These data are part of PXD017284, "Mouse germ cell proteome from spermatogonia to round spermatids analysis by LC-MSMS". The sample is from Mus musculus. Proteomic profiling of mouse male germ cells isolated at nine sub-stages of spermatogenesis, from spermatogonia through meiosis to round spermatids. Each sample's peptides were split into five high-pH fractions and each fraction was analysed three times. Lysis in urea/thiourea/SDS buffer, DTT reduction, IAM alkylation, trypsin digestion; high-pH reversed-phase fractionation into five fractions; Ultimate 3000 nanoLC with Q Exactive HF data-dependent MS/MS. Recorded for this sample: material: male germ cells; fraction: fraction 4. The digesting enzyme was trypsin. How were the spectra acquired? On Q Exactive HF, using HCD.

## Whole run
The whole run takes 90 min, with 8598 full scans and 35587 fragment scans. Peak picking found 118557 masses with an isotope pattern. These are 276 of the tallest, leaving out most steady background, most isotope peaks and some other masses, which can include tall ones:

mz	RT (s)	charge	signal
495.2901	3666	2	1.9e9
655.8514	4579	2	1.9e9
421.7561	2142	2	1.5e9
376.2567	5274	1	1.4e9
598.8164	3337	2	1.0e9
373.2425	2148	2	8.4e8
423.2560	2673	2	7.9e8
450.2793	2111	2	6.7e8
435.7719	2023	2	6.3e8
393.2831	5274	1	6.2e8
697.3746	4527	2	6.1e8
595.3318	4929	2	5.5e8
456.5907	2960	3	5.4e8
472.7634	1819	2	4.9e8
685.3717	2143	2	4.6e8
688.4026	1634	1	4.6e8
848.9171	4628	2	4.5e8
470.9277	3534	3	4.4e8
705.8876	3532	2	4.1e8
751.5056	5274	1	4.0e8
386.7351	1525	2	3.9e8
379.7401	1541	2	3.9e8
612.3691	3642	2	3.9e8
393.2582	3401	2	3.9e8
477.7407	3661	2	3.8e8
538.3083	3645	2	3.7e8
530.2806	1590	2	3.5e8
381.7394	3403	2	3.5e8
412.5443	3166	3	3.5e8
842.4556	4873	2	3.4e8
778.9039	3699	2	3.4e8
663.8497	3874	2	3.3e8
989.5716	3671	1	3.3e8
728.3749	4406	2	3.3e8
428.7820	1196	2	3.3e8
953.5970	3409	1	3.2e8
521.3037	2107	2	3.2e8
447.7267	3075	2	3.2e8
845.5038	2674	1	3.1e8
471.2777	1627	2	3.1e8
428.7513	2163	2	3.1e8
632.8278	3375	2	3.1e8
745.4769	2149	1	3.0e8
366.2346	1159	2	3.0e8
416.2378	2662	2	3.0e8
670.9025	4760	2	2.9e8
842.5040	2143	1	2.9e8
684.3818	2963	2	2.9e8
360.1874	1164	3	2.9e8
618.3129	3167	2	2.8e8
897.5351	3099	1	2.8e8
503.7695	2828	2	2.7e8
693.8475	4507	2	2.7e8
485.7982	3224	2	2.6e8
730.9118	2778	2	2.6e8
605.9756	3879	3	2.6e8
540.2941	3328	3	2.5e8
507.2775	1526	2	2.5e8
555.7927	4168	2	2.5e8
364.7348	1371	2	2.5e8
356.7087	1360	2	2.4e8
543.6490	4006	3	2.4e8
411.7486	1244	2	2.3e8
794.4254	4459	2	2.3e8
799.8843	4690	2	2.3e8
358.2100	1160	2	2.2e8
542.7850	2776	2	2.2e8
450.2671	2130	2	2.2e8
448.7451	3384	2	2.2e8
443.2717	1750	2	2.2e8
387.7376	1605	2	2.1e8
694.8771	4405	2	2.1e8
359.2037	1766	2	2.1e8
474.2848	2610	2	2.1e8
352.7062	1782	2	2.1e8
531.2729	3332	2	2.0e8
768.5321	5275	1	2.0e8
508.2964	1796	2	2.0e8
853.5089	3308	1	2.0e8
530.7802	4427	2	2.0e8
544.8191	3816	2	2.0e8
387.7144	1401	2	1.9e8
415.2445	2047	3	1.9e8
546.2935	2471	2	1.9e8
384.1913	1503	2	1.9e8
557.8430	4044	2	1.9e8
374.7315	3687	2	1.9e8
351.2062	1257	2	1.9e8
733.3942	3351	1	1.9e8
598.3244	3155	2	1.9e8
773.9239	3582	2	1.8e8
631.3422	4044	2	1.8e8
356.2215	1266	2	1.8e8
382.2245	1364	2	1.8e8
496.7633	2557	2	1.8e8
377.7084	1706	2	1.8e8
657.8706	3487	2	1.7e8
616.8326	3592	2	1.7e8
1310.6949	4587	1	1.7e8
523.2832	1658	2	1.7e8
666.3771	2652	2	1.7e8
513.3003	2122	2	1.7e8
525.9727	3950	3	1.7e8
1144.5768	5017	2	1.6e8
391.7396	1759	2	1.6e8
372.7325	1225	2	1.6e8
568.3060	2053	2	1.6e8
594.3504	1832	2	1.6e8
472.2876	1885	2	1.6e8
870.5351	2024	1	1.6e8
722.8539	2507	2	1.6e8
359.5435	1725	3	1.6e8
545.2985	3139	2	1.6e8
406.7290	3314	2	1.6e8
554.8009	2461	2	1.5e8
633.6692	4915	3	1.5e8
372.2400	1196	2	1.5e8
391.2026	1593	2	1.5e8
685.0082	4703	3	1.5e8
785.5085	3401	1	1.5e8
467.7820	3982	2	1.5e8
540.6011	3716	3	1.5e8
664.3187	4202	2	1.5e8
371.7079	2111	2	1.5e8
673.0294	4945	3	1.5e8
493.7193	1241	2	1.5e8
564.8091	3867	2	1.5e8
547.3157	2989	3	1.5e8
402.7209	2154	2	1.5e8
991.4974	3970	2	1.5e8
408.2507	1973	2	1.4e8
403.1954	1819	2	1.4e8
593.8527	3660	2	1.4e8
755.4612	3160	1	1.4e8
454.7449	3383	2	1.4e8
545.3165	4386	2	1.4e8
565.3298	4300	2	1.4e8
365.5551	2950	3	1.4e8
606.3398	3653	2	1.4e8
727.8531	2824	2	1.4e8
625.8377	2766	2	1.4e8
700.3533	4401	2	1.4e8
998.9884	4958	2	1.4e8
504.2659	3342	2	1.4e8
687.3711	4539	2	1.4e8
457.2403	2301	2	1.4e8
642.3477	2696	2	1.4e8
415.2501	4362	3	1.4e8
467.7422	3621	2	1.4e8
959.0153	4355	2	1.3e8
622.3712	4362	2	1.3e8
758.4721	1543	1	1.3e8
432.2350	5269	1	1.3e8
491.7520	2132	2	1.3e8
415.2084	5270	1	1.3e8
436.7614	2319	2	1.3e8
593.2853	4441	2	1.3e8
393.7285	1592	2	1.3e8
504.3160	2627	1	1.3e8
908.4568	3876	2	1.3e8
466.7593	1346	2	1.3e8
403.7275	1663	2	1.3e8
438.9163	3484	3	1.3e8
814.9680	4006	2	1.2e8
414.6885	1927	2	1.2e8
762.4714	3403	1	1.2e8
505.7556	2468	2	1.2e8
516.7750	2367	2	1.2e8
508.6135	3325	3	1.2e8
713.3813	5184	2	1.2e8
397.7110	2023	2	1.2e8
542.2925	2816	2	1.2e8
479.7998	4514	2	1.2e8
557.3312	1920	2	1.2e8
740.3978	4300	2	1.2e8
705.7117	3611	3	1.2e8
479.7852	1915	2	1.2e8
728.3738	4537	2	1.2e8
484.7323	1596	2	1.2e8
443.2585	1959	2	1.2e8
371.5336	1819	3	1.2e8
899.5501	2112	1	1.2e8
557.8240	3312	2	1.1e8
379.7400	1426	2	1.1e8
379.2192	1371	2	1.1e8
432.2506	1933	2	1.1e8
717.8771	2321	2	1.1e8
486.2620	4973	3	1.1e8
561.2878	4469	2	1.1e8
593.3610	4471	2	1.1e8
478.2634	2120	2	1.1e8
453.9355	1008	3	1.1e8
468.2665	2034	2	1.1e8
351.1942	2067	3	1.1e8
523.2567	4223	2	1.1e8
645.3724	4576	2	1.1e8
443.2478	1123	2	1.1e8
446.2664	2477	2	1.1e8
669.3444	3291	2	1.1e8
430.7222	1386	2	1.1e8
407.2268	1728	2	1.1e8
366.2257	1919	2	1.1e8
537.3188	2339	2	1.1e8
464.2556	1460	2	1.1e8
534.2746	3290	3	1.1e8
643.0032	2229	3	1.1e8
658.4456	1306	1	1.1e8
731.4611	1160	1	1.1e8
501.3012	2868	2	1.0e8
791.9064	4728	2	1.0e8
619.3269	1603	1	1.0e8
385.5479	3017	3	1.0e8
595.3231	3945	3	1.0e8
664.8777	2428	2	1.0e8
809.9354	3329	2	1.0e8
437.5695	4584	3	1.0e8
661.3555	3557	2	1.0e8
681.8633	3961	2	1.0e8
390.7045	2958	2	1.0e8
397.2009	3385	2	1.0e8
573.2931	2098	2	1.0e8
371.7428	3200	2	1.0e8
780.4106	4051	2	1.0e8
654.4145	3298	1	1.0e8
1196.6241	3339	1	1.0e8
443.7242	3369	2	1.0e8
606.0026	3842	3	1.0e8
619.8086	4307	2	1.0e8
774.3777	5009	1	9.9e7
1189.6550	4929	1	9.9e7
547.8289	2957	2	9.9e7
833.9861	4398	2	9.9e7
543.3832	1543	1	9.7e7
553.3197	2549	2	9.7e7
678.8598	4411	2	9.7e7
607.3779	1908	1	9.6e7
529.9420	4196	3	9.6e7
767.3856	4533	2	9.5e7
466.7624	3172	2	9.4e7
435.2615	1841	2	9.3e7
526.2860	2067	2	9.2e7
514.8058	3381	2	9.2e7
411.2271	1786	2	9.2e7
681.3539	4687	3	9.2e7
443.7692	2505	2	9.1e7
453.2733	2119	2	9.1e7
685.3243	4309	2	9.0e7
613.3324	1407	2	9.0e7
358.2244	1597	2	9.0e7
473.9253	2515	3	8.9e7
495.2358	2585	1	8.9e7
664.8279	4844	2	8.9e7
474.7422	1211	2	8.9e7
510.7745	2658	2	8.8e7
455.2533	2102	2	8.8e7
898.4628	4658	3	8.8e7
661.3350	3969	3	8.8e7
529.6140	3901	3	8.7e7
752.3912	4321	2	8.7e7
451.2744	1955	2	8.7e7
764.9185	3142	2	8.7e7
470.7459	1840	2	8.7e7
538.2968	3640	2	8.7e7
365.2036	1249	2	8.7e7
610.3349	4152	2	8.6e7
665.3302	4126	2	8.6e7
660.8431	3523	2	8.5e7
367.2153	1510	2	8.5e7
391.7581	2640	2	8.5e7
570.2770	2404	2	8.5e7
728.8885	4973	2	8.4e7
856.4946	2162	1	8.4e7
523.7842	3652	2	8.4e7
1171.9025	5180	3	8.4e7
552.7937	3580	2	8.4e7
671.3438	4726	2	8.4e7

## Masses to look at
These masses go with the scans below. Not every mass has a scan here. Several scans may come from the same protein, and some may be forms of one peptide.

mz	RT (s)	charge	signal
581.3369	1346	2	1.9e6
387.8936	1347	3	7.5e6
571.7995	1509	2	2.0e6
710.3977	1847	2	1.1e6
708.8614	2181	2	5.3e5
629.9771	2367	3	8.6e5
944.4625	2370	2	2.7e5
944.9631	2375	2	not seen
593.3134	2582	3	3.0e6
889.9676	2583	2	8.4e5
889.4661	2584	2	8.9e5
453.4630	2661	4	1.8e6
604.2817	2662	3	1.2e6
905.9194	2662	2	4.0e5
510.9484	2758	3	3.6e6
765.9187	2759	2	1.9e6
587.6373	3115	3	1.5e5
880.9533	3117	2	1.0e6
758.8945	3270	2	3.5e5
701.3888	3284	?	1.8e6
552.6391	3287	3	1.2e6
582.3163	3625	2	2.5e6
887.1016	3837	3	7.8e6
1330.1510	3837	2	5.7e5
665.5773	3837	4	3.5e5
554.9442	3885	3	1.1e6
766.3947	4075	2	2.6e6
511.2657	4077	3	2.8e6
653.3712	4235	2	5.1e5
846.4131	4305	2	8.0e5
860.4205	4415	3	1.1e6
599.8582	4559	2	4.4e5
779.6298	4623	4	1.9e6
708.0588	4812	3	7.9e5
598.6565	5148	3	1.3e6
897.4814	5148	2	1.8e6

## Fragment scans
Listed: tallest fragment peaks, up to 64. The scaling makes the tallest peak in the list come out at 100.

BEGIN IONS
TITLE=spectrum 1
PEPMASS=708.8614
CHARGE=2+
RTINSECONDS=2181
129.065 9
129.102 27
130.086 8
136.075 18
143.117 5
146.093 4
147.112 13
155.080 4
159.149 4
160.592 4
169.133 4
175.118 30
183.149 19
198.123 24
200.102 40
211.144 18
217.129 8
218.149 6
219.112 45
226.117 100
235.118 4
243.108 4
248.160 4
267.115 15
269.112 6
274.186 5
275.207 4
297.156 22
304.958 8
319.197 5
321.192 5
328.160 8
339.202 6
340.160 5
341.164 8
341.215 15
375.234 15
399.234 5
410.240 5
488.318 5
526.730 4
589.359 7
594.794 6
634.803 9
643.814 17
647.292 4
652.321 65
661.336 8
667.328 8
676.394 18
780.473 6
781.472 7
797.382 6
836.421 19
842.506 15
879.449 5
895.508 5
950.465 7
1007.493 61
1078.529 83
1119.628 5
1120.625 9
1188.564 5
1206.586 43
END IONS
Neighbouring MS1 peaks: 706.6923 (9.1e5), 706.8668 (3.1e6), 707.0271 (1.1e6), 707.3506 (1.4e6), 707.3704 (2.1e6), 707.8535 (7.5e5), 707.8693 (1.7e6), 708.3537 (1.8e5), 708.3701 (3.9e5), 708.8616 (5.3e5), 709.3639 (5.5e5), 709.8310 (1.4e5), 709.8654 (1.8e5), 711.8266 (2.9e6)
Annotation: 175.12: y1, 274.19: y2, 375.23: y3, 488.32: y4, 589.36: y5, 676.39: y6, 836.42: y7, 950.47: y8, 1007.49: y9, 1078.53: y10, 1206.59: y11, 652.32: y12++, 211.14: b2, 339.20: b3, 410.24: b4, 1188.56: y11-H2O, 594.79: y11-H2O++, 643.81: y12-NH3++, 321.19: b3-H2O, 183.15: a2, 129.07: int(AG), 198.12: int(PQ-CO), 200.10: int(QA), 226.12: int(PQ), 243.11: int(AGN), 297.16: int(PQA)
Leading candidate: IPQAGNC(cam)STLTVR
Confidence in the match: 0.99
From: Nucleolus and neural progenitor protein (Nepro, Q8R2U2)

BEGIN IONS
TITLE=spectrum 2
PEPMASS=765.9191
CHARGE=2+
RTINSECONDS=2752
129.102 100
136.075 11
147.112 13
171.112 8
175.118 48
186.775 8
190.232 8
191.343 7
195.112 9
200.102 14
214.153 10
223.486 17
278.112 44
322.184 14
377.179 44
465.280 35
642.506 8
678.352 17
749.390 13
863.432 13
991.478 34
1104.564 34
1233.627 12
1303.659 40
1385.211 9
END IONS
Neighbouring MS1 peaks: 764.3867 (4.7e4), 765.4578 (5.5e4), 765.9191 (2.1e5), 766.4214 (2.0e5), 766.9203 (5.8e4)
Annotation: 175.12: y1, 322.18: y2, 678.35: y6, 749.39: y7, 863.43: y8, 991.48: y9, 1104.56: y10, 1303.66: y12
Leading candidate: KVAQIQNAGLGEFR
Confidence in the match: 0.99
From: Pre-mRNA-splicing factor ISY1 homolog (Isy1, Q69ZQ2)

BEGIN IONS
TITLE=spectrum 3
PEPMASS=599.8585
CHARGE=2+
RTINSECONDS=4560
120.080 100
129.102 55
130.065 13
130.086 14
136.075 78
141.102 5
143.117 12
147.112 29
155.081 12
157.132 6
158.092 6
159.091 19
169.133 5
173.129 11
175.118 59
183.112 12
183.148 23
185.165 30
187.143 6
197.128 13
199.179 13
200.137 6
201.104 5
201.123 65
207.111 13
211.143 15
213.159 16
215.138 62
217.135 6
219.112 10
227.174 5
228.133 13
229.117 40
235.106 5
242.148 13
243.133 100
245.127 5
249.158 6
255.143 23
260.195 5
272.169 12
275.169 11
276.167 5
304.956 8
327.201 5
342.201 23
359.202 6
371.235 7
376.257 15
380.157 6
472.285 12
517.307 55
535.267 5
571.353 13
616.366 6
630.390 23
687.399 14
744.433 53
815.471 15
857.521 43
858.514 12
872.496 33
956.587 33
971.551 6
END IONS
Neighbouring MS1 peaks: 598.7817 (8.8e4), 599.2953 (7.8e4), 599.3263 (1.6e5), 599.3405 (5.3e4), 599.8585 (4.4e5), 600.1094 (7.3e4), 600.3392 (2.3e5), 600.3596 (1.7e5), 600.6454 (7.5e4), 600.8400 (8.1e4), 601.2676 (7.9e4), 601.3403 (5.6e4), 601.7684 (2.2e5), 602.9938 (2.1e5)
Annotation: 175.12: y1, 276.17: y2, 517.31: y5, 630.39: y6, 744.43: y7, 857.52: y8, 956.59: y9, 243.13: b2, 342.20: b3, 158.09: y1-NH3, 371.24: y3-H2O, 215.14: a2, 242.15: int(LGA), 327.20: int(VLN)
Leading candidate: LEVLNLGALTR
Confidence in the match: 0.99
From: PH domain leucine-rich repeat-containing protein phosphatase 2 (Phlpp2, Q8BXA7)

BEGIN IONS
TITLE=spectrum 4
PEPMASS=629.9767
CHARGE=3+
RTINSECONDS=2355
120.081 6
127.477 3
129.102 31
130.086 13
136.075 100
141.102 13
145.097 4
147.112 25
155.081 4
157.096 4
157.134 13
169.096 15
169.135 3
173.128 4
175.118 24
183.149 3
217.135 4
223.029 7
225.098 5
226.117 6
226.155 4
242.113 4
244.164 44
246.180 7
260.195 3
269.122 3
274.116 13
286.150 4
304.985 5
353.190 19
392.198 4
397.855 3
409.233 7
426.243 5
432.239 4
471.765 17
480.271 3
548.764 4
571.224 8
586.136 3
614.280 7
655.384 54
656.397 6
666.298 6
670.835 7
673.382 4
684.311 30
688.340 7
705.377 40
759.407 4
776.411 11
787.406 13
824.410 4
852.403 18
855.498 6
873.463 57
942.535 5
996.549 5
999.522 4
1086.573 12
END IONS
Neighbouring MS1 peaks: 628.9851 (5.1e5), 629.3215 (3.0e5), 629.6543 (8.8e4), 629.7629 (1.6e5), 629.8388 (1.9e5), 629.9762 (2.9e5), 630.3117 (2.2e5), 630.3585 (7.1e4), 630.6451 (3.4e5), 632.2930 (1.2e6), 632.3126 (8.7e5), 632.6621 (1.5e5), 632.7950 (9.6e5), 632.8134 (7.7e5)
Annotation: 175.12: y1, 409.23: y3, 480.27: y4, 705.38: y6, 353.19: y6++, 776.41: y7, 873.46: y8, 225.10: b2, 571.22: b5, 684.31: b6, 852.40: b8, 392.20: y3-NH3, 688.34: y6-NH3, 666.30: b6-H2O, 824.41: a8, 141.10: int(PA-CO), 169.10: int(PA), 226.12: int(PQ), 136.08: imm. Y
Leading candidate: HSMTNLPAYPAPQAPHR
Confidence in the match: 0.99
From: Probable E3 ubiquitin-protein ligase DTX2 (Dtx2, Q8R3P2)

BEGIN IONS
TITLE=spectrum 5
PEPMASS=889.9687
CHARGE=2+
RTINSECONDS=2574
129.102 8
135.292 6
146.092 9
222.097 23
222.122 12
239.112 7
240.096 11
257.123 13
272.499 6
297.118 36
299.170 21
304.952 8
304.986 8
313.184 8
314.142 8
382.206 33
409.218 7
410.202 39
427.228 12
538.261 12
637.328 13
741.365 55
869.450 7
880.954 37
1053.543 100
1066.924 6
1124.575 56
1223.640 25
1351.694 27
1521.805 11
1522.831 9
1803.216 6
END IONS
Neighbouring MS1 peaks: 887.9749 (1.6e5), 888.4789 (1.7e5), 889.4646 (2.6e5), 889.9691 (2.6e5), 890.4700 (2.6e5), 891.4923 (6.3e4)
Annotation: 741.37: y6, 869.45: y7, 1053.54: y9, 1124.58: y10, 1223.64: y11, 1351.69: y12, 1521.81: y14, 257.12: b2, 314.14: b3, 427.23: b4, 239.11: b2-H2O, 240.10: b2-NH3, 297.12: b3-NH3, 409.22: b4-H2O, 410.20: b4-NH3, 538.26: b5-NH3, 637.33: b6-NH3, 880.95: p-NH3++, 299.17: int(QGL), 313.18: int(PSK)
Leading candidate: QQGLQVAPSKPGPWRE isolated at M+1
Confidence in the match: 0.99
From: ATP-dependent DNA helicase DDX31 (Ddx31, Q6NZQ2)

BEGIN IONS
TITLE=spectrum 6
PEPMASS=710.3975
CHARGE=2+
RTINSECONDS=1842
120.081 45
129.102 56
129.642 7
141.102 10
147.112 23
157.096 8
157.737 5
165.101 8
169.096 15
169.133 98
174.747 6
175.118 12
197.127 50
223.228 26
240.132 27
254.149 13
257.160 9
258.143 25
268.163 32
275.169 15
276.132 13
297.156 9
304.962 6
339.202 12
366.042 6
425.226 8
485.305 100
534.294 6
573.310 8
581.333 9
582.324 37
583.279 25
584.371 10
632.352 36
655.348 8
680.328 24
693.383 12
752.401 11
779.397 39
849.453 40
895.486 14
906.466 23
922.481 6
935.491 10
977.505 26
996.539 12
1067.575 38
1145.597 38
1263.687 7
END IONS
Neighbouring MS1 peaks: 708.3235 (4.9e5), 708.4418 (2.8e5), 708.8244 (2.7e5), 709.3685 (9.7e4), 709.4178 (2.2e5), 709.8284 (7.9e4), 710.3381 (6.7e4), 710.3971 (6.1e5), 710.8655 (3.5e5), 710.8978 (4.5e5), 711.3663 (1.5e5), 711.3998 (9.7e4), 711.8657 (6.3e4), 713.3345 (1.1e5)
Annotation: 147.11: y1, 275.17: y2, 485.31: y4, 584.37: y5, 895.49: y8, 996.54: y9, 1067.58: y10, 534.29: y10++, 1263.69: y12, 632.35: y12++, 157.10: b2, 254.15: b3, 935.49: b10, 573.31: b12++, 257.16: y2-H2O, 258.14: y2-NH3, 129.10: a2, 268.16: int(PVA), 339.20: int(PIQ)
Leading candidate: GVPVATSSHVPIQK
Confidence in the match: 0.99
From: Cullin-4B (Cul4b, A2A432)

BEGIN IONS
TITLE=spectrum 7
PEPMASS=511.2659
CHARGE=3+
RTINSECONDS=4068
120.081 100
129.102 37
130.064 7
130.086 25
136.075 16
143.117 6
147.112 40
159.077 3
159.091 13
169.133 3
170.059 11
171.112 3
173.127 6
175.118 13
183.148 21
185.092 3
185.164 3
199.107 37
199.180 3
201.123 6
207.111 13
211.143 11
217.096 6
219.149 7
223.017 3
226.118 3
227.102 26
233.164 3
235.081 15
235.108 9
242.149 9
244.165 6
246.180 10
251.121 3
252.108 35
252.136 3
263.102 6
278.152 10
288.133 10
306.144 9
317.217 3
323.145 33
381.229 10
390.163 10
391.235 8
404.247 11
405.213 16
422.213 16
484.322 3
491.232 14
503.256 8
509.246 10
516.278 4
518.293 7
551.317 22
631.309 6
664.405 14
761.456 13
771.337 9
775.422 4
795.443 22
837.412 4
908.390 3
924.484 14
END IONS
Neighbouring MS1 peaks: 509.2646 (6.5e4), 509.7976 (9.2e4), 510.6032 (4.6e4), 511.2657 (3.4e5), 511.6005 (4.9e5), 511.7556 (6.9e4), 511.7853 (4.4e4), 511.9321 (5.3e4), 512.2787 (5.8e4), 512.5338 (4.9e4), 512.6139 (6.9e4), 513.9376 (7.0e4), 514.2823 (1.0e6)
Annotation: 147.11: y1, 246.18: y2, 317.22: y3, 404.25: y4, 551.32: y5, 664.41: y6, 761.46: y7, 381.23: y7++, 252.11: b2, 323.15: b3, 422.21: b4, 509.25: b5, 771.34: b7, 129.10: y1-H2O, 130.09: y1-NH3, 235.08: b2-NH3, 491.23: b5-H2O, 143.12: int(AV-CO), 159.08: int(SA), 171.11: int(AV), 183.15: int(PL-CO), 207.11: int(SF-CO), 211.14: int(PL), 217.10: int(SF-H2O), 235.11: int(SF), 263.10: int(FD), 288.13: int(FSA-H2O), 306.14: int(FSA), 405.21: int(AVSF), 516.28: int(PLFSA), 120.08: imm. F
Leading candidate: NHAVSFDPLFSAVK
Confidence in the match: 0.99
From: N-acetylated-alpha-linked acidic dipeptidase 2 (Naalad2, Q9CZR2)

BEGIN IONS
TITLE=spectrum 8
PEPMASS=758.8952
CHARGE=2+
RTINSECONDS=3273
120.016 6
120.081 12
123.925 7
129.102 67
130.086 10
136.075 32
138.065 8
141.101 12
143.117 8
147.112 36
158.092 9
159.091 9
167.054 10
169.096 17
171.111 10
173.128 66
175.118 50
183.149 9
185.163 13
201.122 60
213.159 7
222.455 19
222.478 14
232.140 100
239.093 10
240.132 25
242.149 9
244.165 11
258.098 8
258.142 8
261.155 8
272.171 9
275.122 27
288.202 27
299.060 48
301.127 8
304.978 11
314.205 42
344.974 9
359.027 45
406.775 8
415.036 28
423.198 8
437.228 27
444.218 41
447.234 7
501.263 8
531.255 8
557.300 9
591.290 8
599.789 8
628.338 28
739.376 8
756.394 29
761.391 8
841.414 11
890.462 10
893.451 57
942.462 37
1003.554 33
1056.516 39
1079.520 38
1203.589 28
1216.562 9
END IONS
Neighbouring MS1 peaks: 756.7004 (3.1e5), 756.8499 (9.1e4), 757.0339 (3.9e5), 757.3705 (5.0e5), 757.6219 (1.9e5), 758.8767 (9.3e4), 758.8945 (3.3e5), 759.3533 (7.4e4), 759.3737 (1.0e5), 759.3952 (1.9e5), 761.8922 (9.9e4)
Annotation: 175.12: y1, 232.14: y2, 444.22: y4, 557.30: y5, 628.34: y6, 756.39: y7, 893.45: y8, 447.23: y8++, 1056.52: y9, 1203.59: y10, 201.12: b2, 314.21: b3, 761.39: b6, 158.09: y1-NH3, 739.38: y7-NH3, 173.13: a2, 301.13: int(YH), 120.08: imm. F, 136.08: imm. Y
Leading candidate: SIIFYHQALPDGR
Confidence in the match: 0.99
From: Centrosome-associated protein ALMS1 (Alms1, Q8K4E0)

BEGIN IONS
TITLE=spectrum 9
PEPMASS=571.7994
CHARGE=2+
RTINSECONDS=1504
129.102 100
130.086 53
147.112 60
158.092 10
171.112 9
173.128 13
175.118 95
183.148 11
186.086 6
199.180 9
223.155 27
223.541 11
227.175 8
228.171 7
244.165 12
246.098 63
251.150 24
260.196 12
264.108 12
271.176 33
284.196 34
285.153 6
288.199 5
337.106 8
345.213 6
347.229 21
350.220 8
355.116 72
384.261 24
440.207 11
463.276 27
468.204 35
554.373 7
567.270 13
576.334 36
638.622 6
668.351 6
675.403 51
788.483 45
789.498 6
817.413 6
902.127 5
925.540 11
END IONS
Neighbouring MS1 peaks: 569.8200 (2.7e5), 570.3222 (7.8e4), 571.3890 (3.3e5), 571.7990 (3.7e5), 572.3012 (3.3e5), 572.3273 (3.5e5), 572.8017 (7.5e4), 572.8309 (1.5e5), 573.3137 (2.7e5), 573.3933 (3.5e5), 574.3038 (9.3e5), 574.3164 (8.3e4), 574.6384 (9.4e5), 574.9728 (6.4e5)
Annotation: 147.11: y1, 260.20: y2, 347.23: y3, 576.33: y5, 675.40: y6, 788.48: y7, 925.54: y8, 463.28: y8++, 355.12: b3, 468.20: b4, 567.27: b5, 129.10: y1-H2O, 130.09: y1-NH3, 337.11: b3-H2O, 440.21: a4, 223.16: int(HL-CO), 251.15: int(HL), 350.22: int(HLV)
Leading candidate: GC(cam)HLVTQSLK
Confidence in the match: 0.99
From: Nucleolus and neural progenitor protein (Nepro, Q8R2U2)

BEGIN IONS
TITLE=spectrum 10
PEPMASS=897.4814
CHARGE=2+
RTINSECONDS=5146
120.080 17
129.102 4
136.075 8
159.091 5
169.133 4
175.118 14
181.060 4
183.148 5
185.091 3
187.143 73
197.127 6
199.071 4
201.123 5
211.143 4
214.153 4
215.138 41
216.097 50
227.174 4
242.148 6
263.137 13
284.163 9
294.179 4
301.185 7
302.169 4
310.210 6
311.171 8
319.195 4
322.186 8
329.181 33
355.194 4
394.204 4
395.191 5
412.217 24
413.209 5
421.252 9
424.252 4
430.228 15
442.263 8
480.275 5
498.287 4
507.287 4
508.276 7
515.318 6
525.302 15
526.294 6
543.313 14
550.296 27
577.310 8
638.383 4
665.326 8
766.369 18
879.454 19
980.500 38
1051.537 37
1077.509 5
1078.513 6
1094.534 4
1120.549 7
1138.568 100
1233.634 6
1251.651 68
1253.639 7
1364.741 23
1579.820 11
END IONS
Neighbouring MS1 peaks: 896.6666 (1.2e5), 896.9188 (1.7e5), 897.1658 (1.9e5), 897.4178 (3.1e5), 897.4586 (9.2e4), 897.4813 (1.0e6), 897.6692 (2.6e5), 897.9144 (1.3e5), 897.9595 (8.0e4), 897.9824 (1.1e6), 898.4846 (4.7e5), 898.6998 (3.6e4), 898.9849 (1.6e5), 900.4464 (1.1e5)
Annotation: 175.12: y1, 322.19: y2, 421.25: y3, 550.30: y4, 665.33: y5, 766.37: y6, 879.45: y7, 980.50: y8, 1051.54: y9, 1138.57: y10, 1251.65: y11, 1364.74: y12, 1579.82: y14, 215.14: b2, 302.17: b3, 430.23: b4, 543.31: b5, 1120.55: y10-H2O, 1233.63: y11-H2O, 197.13: b2-H2O, 284.16: b3-H2O, 412.22: b4-H2O, 525.30: b5-H2O, 638.38: b6-H2O, 187.14: a2, 515.32: a5, 201.12: int(IS), 214.15: int(QL-CO), 216.10: int(SQ), 227.17: int(LL), 242.15: int(QL), 311.17: int(ISQ-H2O), 329.18: int(ISQ), 442.26: int(ISQL), 120.08: imm. F
Leading candidate: TISQLLSATLTDEVFR
Confidence in the match: 0.99
From: Replication protein A 32 kDa subunit (Rpa2, Q62193)

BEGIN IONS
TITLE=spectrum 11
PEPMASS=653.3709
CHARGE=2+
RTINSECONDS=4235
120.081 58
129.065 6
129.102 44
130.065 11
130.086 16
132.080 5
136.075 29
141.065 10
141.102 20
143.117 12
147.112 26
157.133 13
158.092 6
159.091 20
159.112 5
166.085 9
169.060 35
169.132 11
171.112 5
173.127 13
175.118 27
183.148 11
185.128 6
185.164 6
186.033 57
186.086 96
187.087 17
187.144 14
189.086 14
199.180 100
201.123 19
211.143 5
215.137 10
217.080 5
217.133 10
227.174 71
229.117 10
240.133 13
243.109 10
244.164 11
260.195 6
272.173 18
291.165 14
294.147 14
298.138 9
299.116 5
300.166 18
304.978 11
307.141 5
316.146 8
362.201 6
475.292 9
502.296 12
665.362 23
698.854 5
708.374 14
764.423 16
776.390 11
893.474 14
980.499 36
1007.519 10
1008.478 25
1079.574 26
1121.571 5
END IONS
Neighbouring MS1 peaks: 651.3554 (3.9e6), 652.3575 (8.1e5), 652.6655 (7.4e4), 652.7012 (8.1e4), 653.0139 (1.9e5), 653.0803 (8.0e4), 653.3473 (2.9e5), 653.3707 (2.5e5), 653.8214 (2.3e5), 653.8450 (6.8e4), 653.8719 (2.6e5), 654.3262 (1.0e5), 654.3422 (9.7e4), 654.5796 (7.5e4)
Annotation: 147.11: y1, 260.20: y2, 502.30: y4, 665.36: y5, 764.42: y6, 893.47: y7, 980.50: y8, 1079.57: y9, 227.17: b2, 129.10: y1-H2O, 130.09: y1-NH3, 199.18: a2, 136.08: imm. Y
Leading candidate: LLVSEVYNQLK
Confidence in the match: 0.99
From: Cullin-4B (Cul4b, A2A432)

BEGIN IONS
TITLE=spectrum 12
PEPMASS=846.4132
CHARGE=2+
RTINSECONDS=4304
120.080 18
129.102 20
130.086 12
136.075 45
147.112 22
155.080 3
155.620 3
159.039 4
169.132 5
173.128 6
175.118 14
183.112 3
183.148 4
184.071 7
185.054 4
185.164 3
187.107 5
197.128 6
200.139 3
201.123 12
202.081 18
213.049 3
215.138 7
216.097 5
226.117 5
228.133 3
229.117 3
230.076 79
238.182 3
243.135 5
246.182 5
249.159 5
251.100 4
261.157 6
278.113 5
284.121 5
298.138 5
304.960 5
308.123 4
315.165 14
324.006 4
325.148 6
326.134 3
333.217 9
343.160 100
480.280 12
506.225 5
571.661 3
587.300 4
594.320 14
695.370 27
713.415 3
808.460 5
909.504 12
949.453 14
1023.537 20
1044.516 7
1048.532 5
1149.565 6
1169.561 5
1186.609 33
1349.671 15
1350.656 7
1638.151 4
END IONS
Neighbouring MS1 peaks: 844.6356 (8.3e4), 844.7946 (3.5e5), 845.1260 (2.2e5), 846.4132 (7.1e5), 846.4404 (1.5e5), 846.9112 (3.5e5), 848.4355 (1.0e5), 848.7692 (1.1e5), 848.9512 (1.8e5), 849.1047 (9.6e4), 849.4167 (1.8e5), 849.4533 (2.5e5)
Annotation: 147.11: y1, 246.18: y2, 333.22: y3, 480.28: y4, 594.32: y5, 695.37: y6, 808.46: y7, 909.50: y8, 1023.54: y9, 1186.61: y10, 1349.67: y11, 230.08: b2, 343.16: b3, 506.23: b4, 129.10: y1-H2O, 130.09: y1-NH3, 1169.56: y10-NH3, 213.05: b2-NH3, 325.15: b3-H2O, 326.13: b3-NH3, 202.08: a2, 315.17: a3, 187.11: int(SV), 197.13: int(TI-H2O), 201.12: int(DL-CO), 215.14: int(TI), 216.10: int(NT), 229.12: int(DL), 278.11: int(YN), 120.08: imm. F, 136.08: imm. Y
Leading candidate: NDLYYNTITNFSVK
Confidence in the match: 0.99
From: Helicase-like transcription factor (Hltf, Q6PCN7)

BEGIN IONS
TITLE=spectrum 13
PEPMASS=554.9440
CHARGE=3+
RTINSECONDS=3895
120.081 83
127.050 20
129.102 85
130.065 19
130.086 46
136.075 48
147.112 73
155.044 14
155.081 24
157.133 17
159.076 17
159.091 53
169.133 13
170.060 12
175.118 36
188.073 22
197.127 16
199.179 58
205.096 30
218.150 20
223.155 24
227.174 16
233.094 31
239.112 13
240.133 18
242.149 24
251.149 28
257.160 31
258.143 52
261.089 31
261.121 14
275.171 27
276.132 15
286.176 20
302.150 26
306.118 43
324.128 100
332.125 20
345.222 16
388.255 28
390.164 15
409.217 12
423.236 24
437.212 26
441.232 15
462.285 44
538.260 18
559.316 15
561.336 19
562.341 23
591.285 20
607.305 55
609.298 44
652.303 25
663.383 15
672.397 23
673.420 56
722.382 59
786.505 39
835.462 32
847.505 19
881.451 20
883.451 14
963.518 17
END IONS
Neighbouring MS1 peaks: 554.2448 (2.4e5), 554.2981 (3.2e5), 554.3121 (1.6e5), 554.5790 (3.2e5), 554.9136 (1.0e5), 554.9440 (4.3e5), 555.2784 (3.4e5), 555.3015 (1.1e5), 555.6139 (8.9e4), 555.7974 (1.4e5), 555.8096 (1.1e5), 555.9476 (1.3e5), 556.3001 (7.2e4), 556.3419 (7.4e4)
Annotation: 147.11: y1, 218.15: y2, 607.31: y5, 883.45: y7, 129.10: y1-H2O, 130.09: y1-NH3, 155.04: b2-NH3, 136.08: imm. Y, 159.09: imm. W
Leading candidate: GNWATHIYIPYEAK
Confidence in the match: 0.90
From: U6 snRNA phosphodiesterase 1 (Usb1, Q91W78)

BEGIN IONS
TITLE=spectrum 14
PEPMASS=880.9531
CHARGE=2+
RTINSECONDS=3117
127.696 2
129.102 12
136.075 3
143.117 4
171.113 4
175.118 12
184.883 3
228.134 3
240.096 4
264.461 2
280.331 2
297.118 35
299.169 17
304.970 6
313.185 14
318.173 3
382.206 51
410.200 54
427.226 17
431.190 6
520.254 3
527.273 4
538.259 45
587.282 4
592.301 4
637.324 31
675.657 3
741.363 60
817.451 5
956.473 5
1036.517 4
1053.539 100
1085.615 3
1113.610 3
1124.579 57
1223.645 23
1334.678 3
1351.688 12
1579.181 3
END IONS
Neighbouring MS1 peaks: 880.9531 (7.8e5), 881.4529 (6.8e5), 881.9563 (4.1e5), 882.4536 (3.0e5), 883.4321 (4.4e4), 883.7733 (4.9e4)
Annotation: 587.28: y4, 741.36: y6, 1053.54: y9, 527.27: y9++, 1124.58: y10, 1223.65: y11, 1351.69: y12, 240.10: b2, 297.12: b3, 410.20: b4, 538.26: b5, 637.32: b6, 1036.52: y9-NH3, 1334.68: y12-NH3, 520.25: b5-H2O, 382.21: a4, 143.12: int(GL-CO), 171.11: int(GL), 228.13: int(QV), 299.17: int(QGL), 313.19: int(PSK), 427.23: int(QGLQ)
Leading candidate: (pyro)-QQGLQVAPSKPGPWRE
Confidence in the match: 0.90
From: ATP-dependent DNA helicase DDX31 (Ddx31, Q6NZQ2)

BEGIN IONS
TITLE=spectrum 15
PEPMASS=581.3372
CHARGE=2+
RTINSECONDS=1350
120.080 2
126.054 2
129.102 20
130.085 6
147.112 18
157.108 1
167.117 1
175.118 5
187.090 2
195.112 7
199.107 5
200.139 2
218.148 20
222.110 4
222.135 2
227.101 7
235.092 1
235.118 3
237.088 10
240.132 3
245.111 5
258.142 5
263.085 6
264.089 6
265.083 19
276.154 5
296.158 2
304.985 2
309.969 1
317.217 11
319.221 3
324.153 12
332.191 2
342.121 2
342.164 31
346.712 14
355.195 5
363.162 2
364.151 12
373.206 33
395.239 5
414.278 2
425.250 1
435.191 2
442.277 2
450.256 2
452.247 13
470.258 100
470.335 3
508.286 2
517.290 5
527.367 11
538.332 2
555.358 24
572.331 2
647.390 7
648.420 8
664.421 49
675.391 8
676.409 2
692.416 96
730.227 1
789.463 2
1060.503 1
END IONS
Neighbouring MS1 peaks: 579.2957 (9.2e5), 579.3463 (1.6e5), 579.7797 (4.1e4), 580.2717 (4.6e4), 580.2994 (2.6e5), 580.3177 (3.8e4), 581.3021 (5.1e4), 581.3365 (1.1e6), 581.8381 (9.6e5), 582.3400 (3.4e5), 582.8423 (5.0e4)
Annotation: 147.11: y1, 276.15: y2, 373.21: y3, 470.26: y4, 442.28: b4, 555.36: b5, 692.42: b6, 346.71: b6++, 789.46: b7, 395.24: b7++, 508.29: b9++, 129.10: y1-H2O, 130.09: y1-NH3, 258.14: y2-H2O, 355.20: y3-H2O, 452.25: y4-H2O, 425.25: b4-NH3, 538.33: b5-NH3, 675.39: b6-NH3, 414.28: a4, 527.37: a5, 664.42: a6, 572.33: p-H2O++, 167.12: int(PP-CO), 195.11: int(PP), 199.11: int(PE-CO), 227.10: int(PE), 235.12: int(HP), 324.15: int(PPE)
Leading candidate: RLTALHPPEK
Confidence in the match: 0.99
From: Signal recognition particle receptor subunit alpha (Srpra, Q9DBG7)

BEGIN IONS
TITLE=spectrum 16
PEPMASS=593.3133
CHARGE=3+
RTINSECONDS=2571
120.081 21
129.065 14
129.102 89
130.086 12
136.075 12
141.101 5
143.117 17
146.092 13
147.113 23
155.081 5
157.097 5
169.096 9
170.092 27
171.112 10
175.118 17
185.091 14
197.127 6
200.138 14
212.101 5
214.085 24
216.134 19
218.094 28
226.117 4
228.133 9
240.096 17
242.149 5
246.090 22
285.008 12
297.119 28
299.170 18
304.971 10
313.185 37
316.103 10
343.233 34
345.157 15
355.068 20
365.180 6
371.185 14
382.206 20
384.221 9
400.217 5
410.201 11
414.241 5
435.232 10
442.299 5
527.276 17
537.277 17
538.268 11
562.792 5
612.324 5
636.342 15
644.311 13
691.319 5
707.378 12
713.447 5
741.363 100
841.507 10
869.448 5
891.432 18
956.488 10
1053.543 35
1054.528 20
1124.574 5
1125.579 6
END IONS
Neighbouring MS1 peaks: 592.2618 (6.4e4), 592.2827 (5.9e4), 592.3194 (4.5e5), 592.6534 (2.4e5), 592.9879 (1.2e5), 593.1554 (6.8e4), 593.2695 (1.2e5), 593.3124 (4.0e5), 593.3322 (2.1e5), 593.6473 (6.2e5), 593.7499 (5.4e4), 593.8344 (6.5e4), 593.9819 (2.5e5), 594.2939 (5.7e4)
Against scan 14, this peptide measures about 17.03 Da heavier. Recurring here: scan 14's y6, y9, y9++ and y10.
Annotation: 644.31: y5, 741.36: y6, 371.19: y6++, 435.23: y7++, 956.49: y8, 1053.54: y9, 527.28: y9++, 1124.57: y10, 562.79: y10++, 612.32: y11++, 240.10: b2-NH3, 297.12: b3-NH3, 410.20: b4-NH3, 537.28: b5-H2O, 636.34: b6-H2O, 707.38: b7-H2O, 299.17: int(QGL), 313.19: int(PSK), 384.22: int(APSK), 1125.58: y10 isotope
Leading candidate: QQGLQVAPSKPGPWRE
Confidence in the match: 0.90
From: ATP-dependent DNA helicase DDX31 (Ddx31, Q6NZQ2)
Probable co-eluting peptide: NMVQTAVVPVK/2 at m/z 593.33, with 147.11: y1, 246.09: b2, 343.23: y3, 345.16: b3, 442.30: y4, 713.45: y7, 841.51: y8

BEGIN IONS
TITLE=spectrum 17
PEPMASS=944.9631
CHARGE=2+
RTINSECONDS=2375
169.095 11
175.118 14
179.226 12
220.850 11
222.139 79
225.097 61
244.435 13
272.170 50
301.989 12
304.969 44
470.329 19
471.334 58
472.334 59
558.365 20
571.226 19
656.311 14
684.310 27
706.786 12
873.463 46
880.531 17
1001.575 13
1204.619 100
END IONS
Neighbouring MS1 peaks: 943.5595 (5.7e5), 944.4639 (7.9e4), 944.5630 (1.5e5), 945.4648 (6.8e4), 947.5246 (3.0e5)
Annotation: 175.12: y1, 873.46: y8, 1204.62: y11, 225.10: b2, 571.23: b5, 684.31: b6
Leading candidate: HSMTNLPAYPAPQAPHR isolated at M+1
Confidence in the match: 0.90
From: Probable E3 ubiquitin-protein ligase DTX2 (Dtx2, Q8R3P2)

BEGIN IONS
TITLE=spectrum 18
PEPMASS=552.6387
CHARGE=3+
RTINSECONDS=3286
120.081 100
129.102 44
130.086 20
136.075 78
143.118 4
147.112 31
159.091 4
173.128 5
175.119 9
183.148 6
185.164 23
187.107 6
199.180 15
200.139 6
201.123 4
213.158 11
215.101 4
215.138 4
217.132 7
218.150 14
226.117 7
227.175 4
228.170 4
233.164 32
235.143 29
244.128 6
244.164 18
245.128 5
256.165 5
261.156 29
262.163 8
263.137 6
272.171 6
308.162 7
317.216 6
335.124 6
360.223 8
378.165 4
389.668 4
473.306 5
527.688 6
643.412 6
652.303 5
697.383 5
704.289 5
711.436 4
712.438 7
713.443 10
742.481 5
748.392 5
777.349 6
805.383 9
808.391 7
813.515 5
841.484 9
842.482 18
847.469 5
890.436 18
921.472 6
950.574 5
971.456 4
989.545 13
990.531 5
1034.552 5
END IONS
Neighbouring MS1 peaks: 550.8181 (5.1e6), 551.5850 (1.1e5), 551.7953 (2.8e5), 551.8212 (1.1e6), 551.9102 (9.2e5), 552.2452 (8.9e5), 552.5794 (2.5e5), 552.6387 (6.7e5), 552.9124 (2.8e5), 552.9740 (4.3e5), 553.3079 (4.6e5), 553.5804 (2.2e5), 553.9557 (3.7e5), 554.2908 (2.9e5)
Annotation: none made
Leading candidate: no reliable match

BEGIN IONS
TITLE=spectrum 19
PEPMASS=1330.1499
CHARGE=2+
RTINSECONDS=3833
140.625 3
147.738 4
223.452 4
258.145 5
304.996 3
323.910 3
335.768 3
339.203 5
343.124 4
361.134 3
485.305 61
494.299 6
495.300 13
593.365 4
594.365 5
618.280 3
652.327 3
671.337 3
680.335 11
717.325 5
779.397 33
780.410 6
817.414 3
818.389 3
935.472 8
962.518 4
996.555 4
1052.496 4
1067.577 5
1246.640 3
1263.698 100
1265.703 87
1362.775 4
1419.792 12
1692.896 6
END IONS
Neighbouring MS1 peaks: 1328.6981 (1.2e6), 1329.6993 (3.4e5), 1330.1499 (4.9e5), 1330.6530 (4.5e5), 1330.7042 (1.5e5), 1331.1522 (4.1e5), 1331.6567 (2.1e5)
Against scan 6, the neutral mass is about 1239.50 Da heavier. Shared peaks include scan 6's y4, y9, y10 and y12.
Annotation: 485.31: y4, 996.56: y9, 1067.58: y10, 1263.70: y12, 1362.78: y13, 1419.79: y14, 1692.90: y16, 361.13: b4, 258.15: y2-NH3, 343.12: b4-H2O, 339.20: int(PIQ)
Leading candidate: DSASPSTSSFC(cam)LGVPVATSSHVPIQK
Confidence in the match: 0.90
From: Cullin-4B (Cul4b, A2A432)

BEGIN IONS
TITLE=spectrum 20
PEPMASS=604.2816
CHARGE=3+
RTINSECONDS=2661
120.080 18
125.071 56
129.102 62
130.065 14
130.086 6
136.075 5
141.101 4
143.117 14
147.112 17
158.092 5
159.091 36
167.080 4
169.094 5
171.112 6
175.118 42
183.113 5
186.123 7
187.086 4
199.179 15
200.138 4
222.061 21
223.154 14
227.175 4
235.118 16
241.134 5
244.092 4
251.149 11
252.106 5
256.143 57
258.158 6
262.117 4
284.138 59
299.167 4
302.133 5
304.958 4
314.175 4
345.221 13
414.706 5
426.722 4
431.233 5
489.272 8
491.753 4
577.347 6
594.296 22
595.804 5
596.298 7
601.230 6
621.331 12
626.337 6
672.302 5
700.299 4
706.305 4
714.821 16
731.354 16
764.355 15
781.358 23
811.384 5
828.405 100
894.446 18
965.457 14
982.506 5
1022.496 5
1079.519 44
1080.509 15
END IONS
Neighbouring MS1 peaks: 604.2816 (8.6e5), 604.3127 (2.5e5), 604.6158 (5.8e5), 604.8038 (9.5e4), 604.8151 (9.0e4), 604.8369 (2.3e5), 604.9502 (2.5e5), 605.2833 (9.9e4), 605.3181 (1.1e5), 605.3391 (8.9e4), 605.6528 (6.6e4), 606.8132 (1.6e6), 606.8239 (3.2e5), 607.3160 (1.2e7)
Annotation: 175.12: y1, 431.23: y4, 594.30: y5, 731.35: y6, 828.41: y7, 414.71: y7++, 965.46: y8, 1079.52: y9, 714.82: y12++, 764.36: y13++, 284.14: b2, 158.09: y1-NH3, 811.38: y7-NH3, 706.31: y12-NH3++, 781.36: b13-H2O++, 256.14: a2, 235.12: int(HP), 252.11: int(NH), 262.12: int(FN), 302.13: int(VSD), 120.08: imm. F, 136.08: imm. Y, 159.09: imm. W
Leading candidate: PWVSDFNHPHYQAGR
Confidence in the match: 0.99
From: Cytosolic non-specific dipeptidase (Cndp2, Q9D1A2)

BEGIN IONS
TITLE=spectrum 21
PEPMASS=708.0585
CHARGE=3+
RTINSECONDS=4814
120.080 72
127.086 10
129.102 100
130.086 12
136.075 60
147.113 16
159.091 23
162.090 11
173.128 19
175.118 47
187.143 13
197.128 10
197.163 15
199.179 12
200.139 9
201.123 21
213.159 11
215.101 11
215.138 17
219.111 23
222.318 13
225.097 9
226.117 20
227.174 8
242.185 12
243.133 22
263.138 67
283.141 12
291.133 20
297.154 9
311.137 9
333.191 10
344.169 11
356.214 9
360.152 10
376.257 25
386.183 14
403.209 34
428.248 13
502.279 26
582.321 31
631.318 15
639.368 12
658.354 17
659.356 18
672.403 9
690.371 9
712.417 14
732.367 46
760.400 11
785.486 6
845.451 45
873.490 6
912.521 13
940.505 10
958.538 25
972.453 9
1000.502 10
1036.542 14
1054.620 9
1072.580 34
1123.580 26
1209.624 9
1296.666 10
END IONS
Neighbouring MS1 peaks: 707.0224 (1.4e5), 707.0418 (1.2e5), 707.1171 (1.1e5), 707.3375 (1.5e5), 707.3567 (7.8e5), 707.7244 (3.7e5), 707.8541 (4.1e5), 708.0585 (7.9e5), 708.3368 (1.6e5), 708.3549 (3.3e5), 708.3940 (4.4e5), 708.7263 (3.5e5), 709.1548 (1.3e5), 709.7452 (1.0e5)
Annotation: 175.12: y1, 403.21: y3, 502.28: y4, 631.32: y5, 732.37: y6, 845.45: y7, 958.54: y8, 1072.58: y9, 1209.62: y10, 1296.67: y11, 940.51: y16++, 242.19: b2, 712.42: b6, 582.32: b10++, 386.18: y3-NH3, 243.13: y4-NH3++, 356.21: int(LEI)
Leading candidate: KLEILDISHNLLTEVPMR isolated at M+1
Confidence in the match: 0.99
From: PH domain leucine-rich repeat-containing protein phosphatase 2 (Phlpp2, Q8BXA7)

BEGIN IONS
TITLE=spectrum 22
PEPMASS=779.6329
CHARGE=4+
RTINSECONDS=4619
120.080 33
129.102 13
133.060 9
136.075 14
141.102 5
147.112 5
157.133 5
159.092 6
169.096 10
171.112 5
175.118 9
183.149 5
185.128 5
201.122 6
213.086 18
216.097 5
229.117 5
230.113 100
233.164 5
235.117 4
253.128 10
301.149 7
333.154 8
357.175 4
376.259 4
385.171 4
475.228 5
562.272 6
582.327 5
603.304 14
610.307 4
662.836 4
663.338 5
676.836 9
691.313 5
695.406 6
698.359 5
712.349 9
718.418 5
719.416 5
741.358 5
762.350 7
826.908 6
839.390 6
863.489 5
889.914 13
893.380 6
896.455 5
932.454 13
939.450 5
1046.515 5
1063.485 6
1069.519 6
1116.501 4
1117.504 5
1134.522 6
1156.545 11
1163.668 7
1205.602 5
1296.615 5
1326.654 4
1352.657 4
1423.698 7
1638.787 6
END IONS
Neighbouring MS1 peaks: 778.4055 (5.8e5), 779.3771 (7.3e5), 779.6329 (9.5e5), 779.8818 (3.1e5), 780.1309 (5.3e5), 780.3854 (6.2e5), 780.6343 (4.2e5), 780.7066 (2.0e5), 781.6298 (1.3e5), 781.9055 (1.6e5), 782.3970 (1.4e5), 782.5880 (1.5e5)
Annotation: 175.12: y1, 562.27: y5, 691.31: y6, 762.35: y7, 932.45: y9, 1069.52: y10, 1156.55: y11, 839.39: y15++, 889.91: y16++, 939.45: y17++, 229.12: b2, 357.18: b3, 582.33: b5, 695.41: b6, 863.49: b8, 1117.50: y21-H2O++, 610.31: b12-H2O++, 201.12: a2, 385.17: int(PATD), 120.08: imm. F, 159.09: imm. W
Leading candidate: IDQKPLPATDSAVTSTFWSHGLAEMAGQR isolated at M+1
Confidence in the match: 0.99
From: PH domain leucine-rich repeat-containing protein phosphatase 2 (Phlpp2, Q8BXA7)

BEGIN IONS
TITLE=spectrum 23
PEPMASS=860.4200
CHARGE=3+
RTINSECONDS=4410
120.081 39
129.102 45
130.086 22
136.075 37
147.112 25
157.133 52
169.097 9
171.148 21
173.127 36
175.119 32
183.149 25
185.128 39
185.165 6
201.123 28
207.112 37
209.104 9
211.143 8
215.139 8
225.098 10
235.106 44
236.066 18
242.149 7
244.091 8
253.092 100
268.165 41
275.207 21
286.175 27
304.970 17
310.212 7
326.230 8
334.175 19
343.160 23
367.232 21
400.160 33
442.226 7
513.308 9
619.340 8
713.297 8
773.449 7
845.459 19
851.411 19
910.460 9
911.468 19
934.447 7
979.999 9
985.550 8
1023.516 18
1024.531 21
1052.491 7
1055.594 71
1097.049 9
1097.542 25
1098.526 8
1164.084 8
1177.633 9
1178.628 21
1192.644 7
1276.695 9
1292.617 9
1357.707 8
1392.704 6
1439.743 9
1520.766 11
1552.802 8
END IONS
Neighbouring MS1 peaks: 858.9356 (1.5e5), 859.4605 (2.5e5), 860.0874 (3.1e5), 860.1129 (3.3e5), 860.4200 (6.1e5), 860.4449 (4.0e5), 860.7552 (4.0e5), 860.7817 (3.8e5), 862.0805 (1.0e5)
Annotation: 175.12: y1, 513.31: y4, 845.46: y7, 1055.59: y9, 1192.64: y10, 253.09: b2, 400.16: b3, 713.30: b6, 225.10: a2, 120.08: imm. F
Leading candidate: DHFQGQLC(cam)SLAEHPIANFPLQR isolated at M+1
Confidence in the match: 0.90
From: Nucleolar protein 9 (Nop9, Q8BMC4)

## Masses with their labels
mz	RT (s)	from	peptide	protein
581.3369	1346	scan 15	RLTALHPPEK	Srpra
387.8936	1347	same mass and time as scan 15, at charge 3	RLTALHPPEK	Srpra
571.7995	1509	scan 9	GC(cam)HLVTQSLK	Nepro
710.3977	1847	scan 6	GVPVATSSHVPIQK	Cul4b
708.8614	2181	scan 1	IPQAGNC(cam)STLTVR	Nepro
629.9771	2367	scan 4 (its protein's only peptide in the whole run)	HSMTNLPAYPAPQAPHR	Dtx2 (rests on one peptide)
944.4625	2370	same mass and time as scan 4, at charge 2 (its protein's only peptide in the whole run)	HSMTNLPAYPAPQAPHR	Dtx2 (rests on one peptide)
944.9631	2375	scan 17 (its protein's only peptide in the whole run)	HSMTNLPAYPAPQAPHR isolated at M+1	Dtx2 (rests on one peptide)
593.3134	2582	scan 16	QQGLQVAPSKPGPWRE	Ddx31
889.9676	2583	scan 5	QQGLQVAPSKPGPWRE isolated at M+1	Ddx31
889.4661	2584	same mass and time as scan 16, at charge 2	QQGLQVAPSKPGPWRE	Ddx31
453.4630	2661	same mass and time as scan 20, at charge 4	PWVSDFNHPHYQAGR	Cndp2
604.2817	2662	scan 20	PWVSDFNHPHYQAGR	Cndp2
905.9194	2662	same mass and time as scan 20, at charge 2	PWVSDFNHPHYQAGR	Cndp2
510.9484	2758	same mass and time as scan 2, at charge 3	KVAQIQNAGLGEFR	Isy1
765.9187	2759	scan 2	KVAQIQNAGLGEFR	Isy1
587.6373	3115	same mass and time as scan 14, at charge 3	(pyro)-QQGLQVAPSKPGPWRE	Ddx31
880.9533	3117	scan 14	(pyro)-QQGLQVAPSKPGPWRE	Ddx31
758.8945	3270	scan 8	SIIFYHQALPDGR	Alms1
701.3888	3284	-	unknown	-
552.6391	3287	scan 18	unknown	-
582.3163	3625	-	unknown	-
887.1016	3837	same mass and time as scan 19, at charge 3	DSASPSTSSFC(cam)LGVPVATSSHVPIQK	Cul4b
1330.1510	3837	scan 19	DSASPSTSSFC(cam)LGVPVATSSHVPIQK	Cul4b
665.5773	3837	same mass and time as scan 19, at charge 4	DSASPSTSSFC(cam)LGVPVATSSHVPIQK	Cul4b
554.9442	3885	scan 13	GNWATHIYIPYEAK	Usb1
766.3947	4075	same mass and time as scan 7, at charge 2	NHAVSFDPLFSAVK	Naalad2
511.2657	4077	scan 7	NHAVSFDPLFSAVK	Naalad2
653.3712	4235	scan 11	LLVSEVYNQLK	Cul4b
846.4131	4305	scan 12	NDLYYNTITNFSVK	Hltf
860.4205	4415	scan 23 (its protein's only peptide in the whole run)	DHFQGQLC(cam)SLAEHPIANFPLQR isolated at M+1	Nop9 (rests on one peptide)
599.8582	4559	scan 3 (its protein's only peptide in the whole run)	LEVLNLGALTR	Phlpp2 (rests on one peptide)
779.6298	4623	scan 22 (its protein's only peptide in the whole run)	IDQKPLPATDSAVTSTFWSHGLAEMAGQR isolated at M+1	Phlpp2 (rests on one peptide)
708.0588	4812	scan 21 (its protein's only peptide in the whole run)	KLEILDISHNLLTEVPMR isolated at M+1	Phlpp2 (rests on one peptide)
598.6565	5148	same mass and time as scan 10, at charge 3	TISQLLSATLTDEVFR	Rpa2
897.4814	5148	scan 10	TISQLLSATLTDEVFR	Rpa2

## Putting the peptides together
- Scans 1 and 9: 2 peptides of Nucleolus and neural progenitor protein (Nepro, Q8R2U2). These scans cover residues 17-29 and 45-54 of its 564 residues.
- Scans 3, 21 and 22: 3 peptides of PH domain leucine-rich repeat-containing protein phosphatase 2 (Phlpp2, Q8BXA7). These scans cover residues 400-410, 523-540 and 764-792 of its 1320 residues.
- Scans 6, 11 and 19: 3 peptides of Cullin-4B (Cul4b, A2A432). These scans cover residues 146-171 and 925-935 of its 970 residues.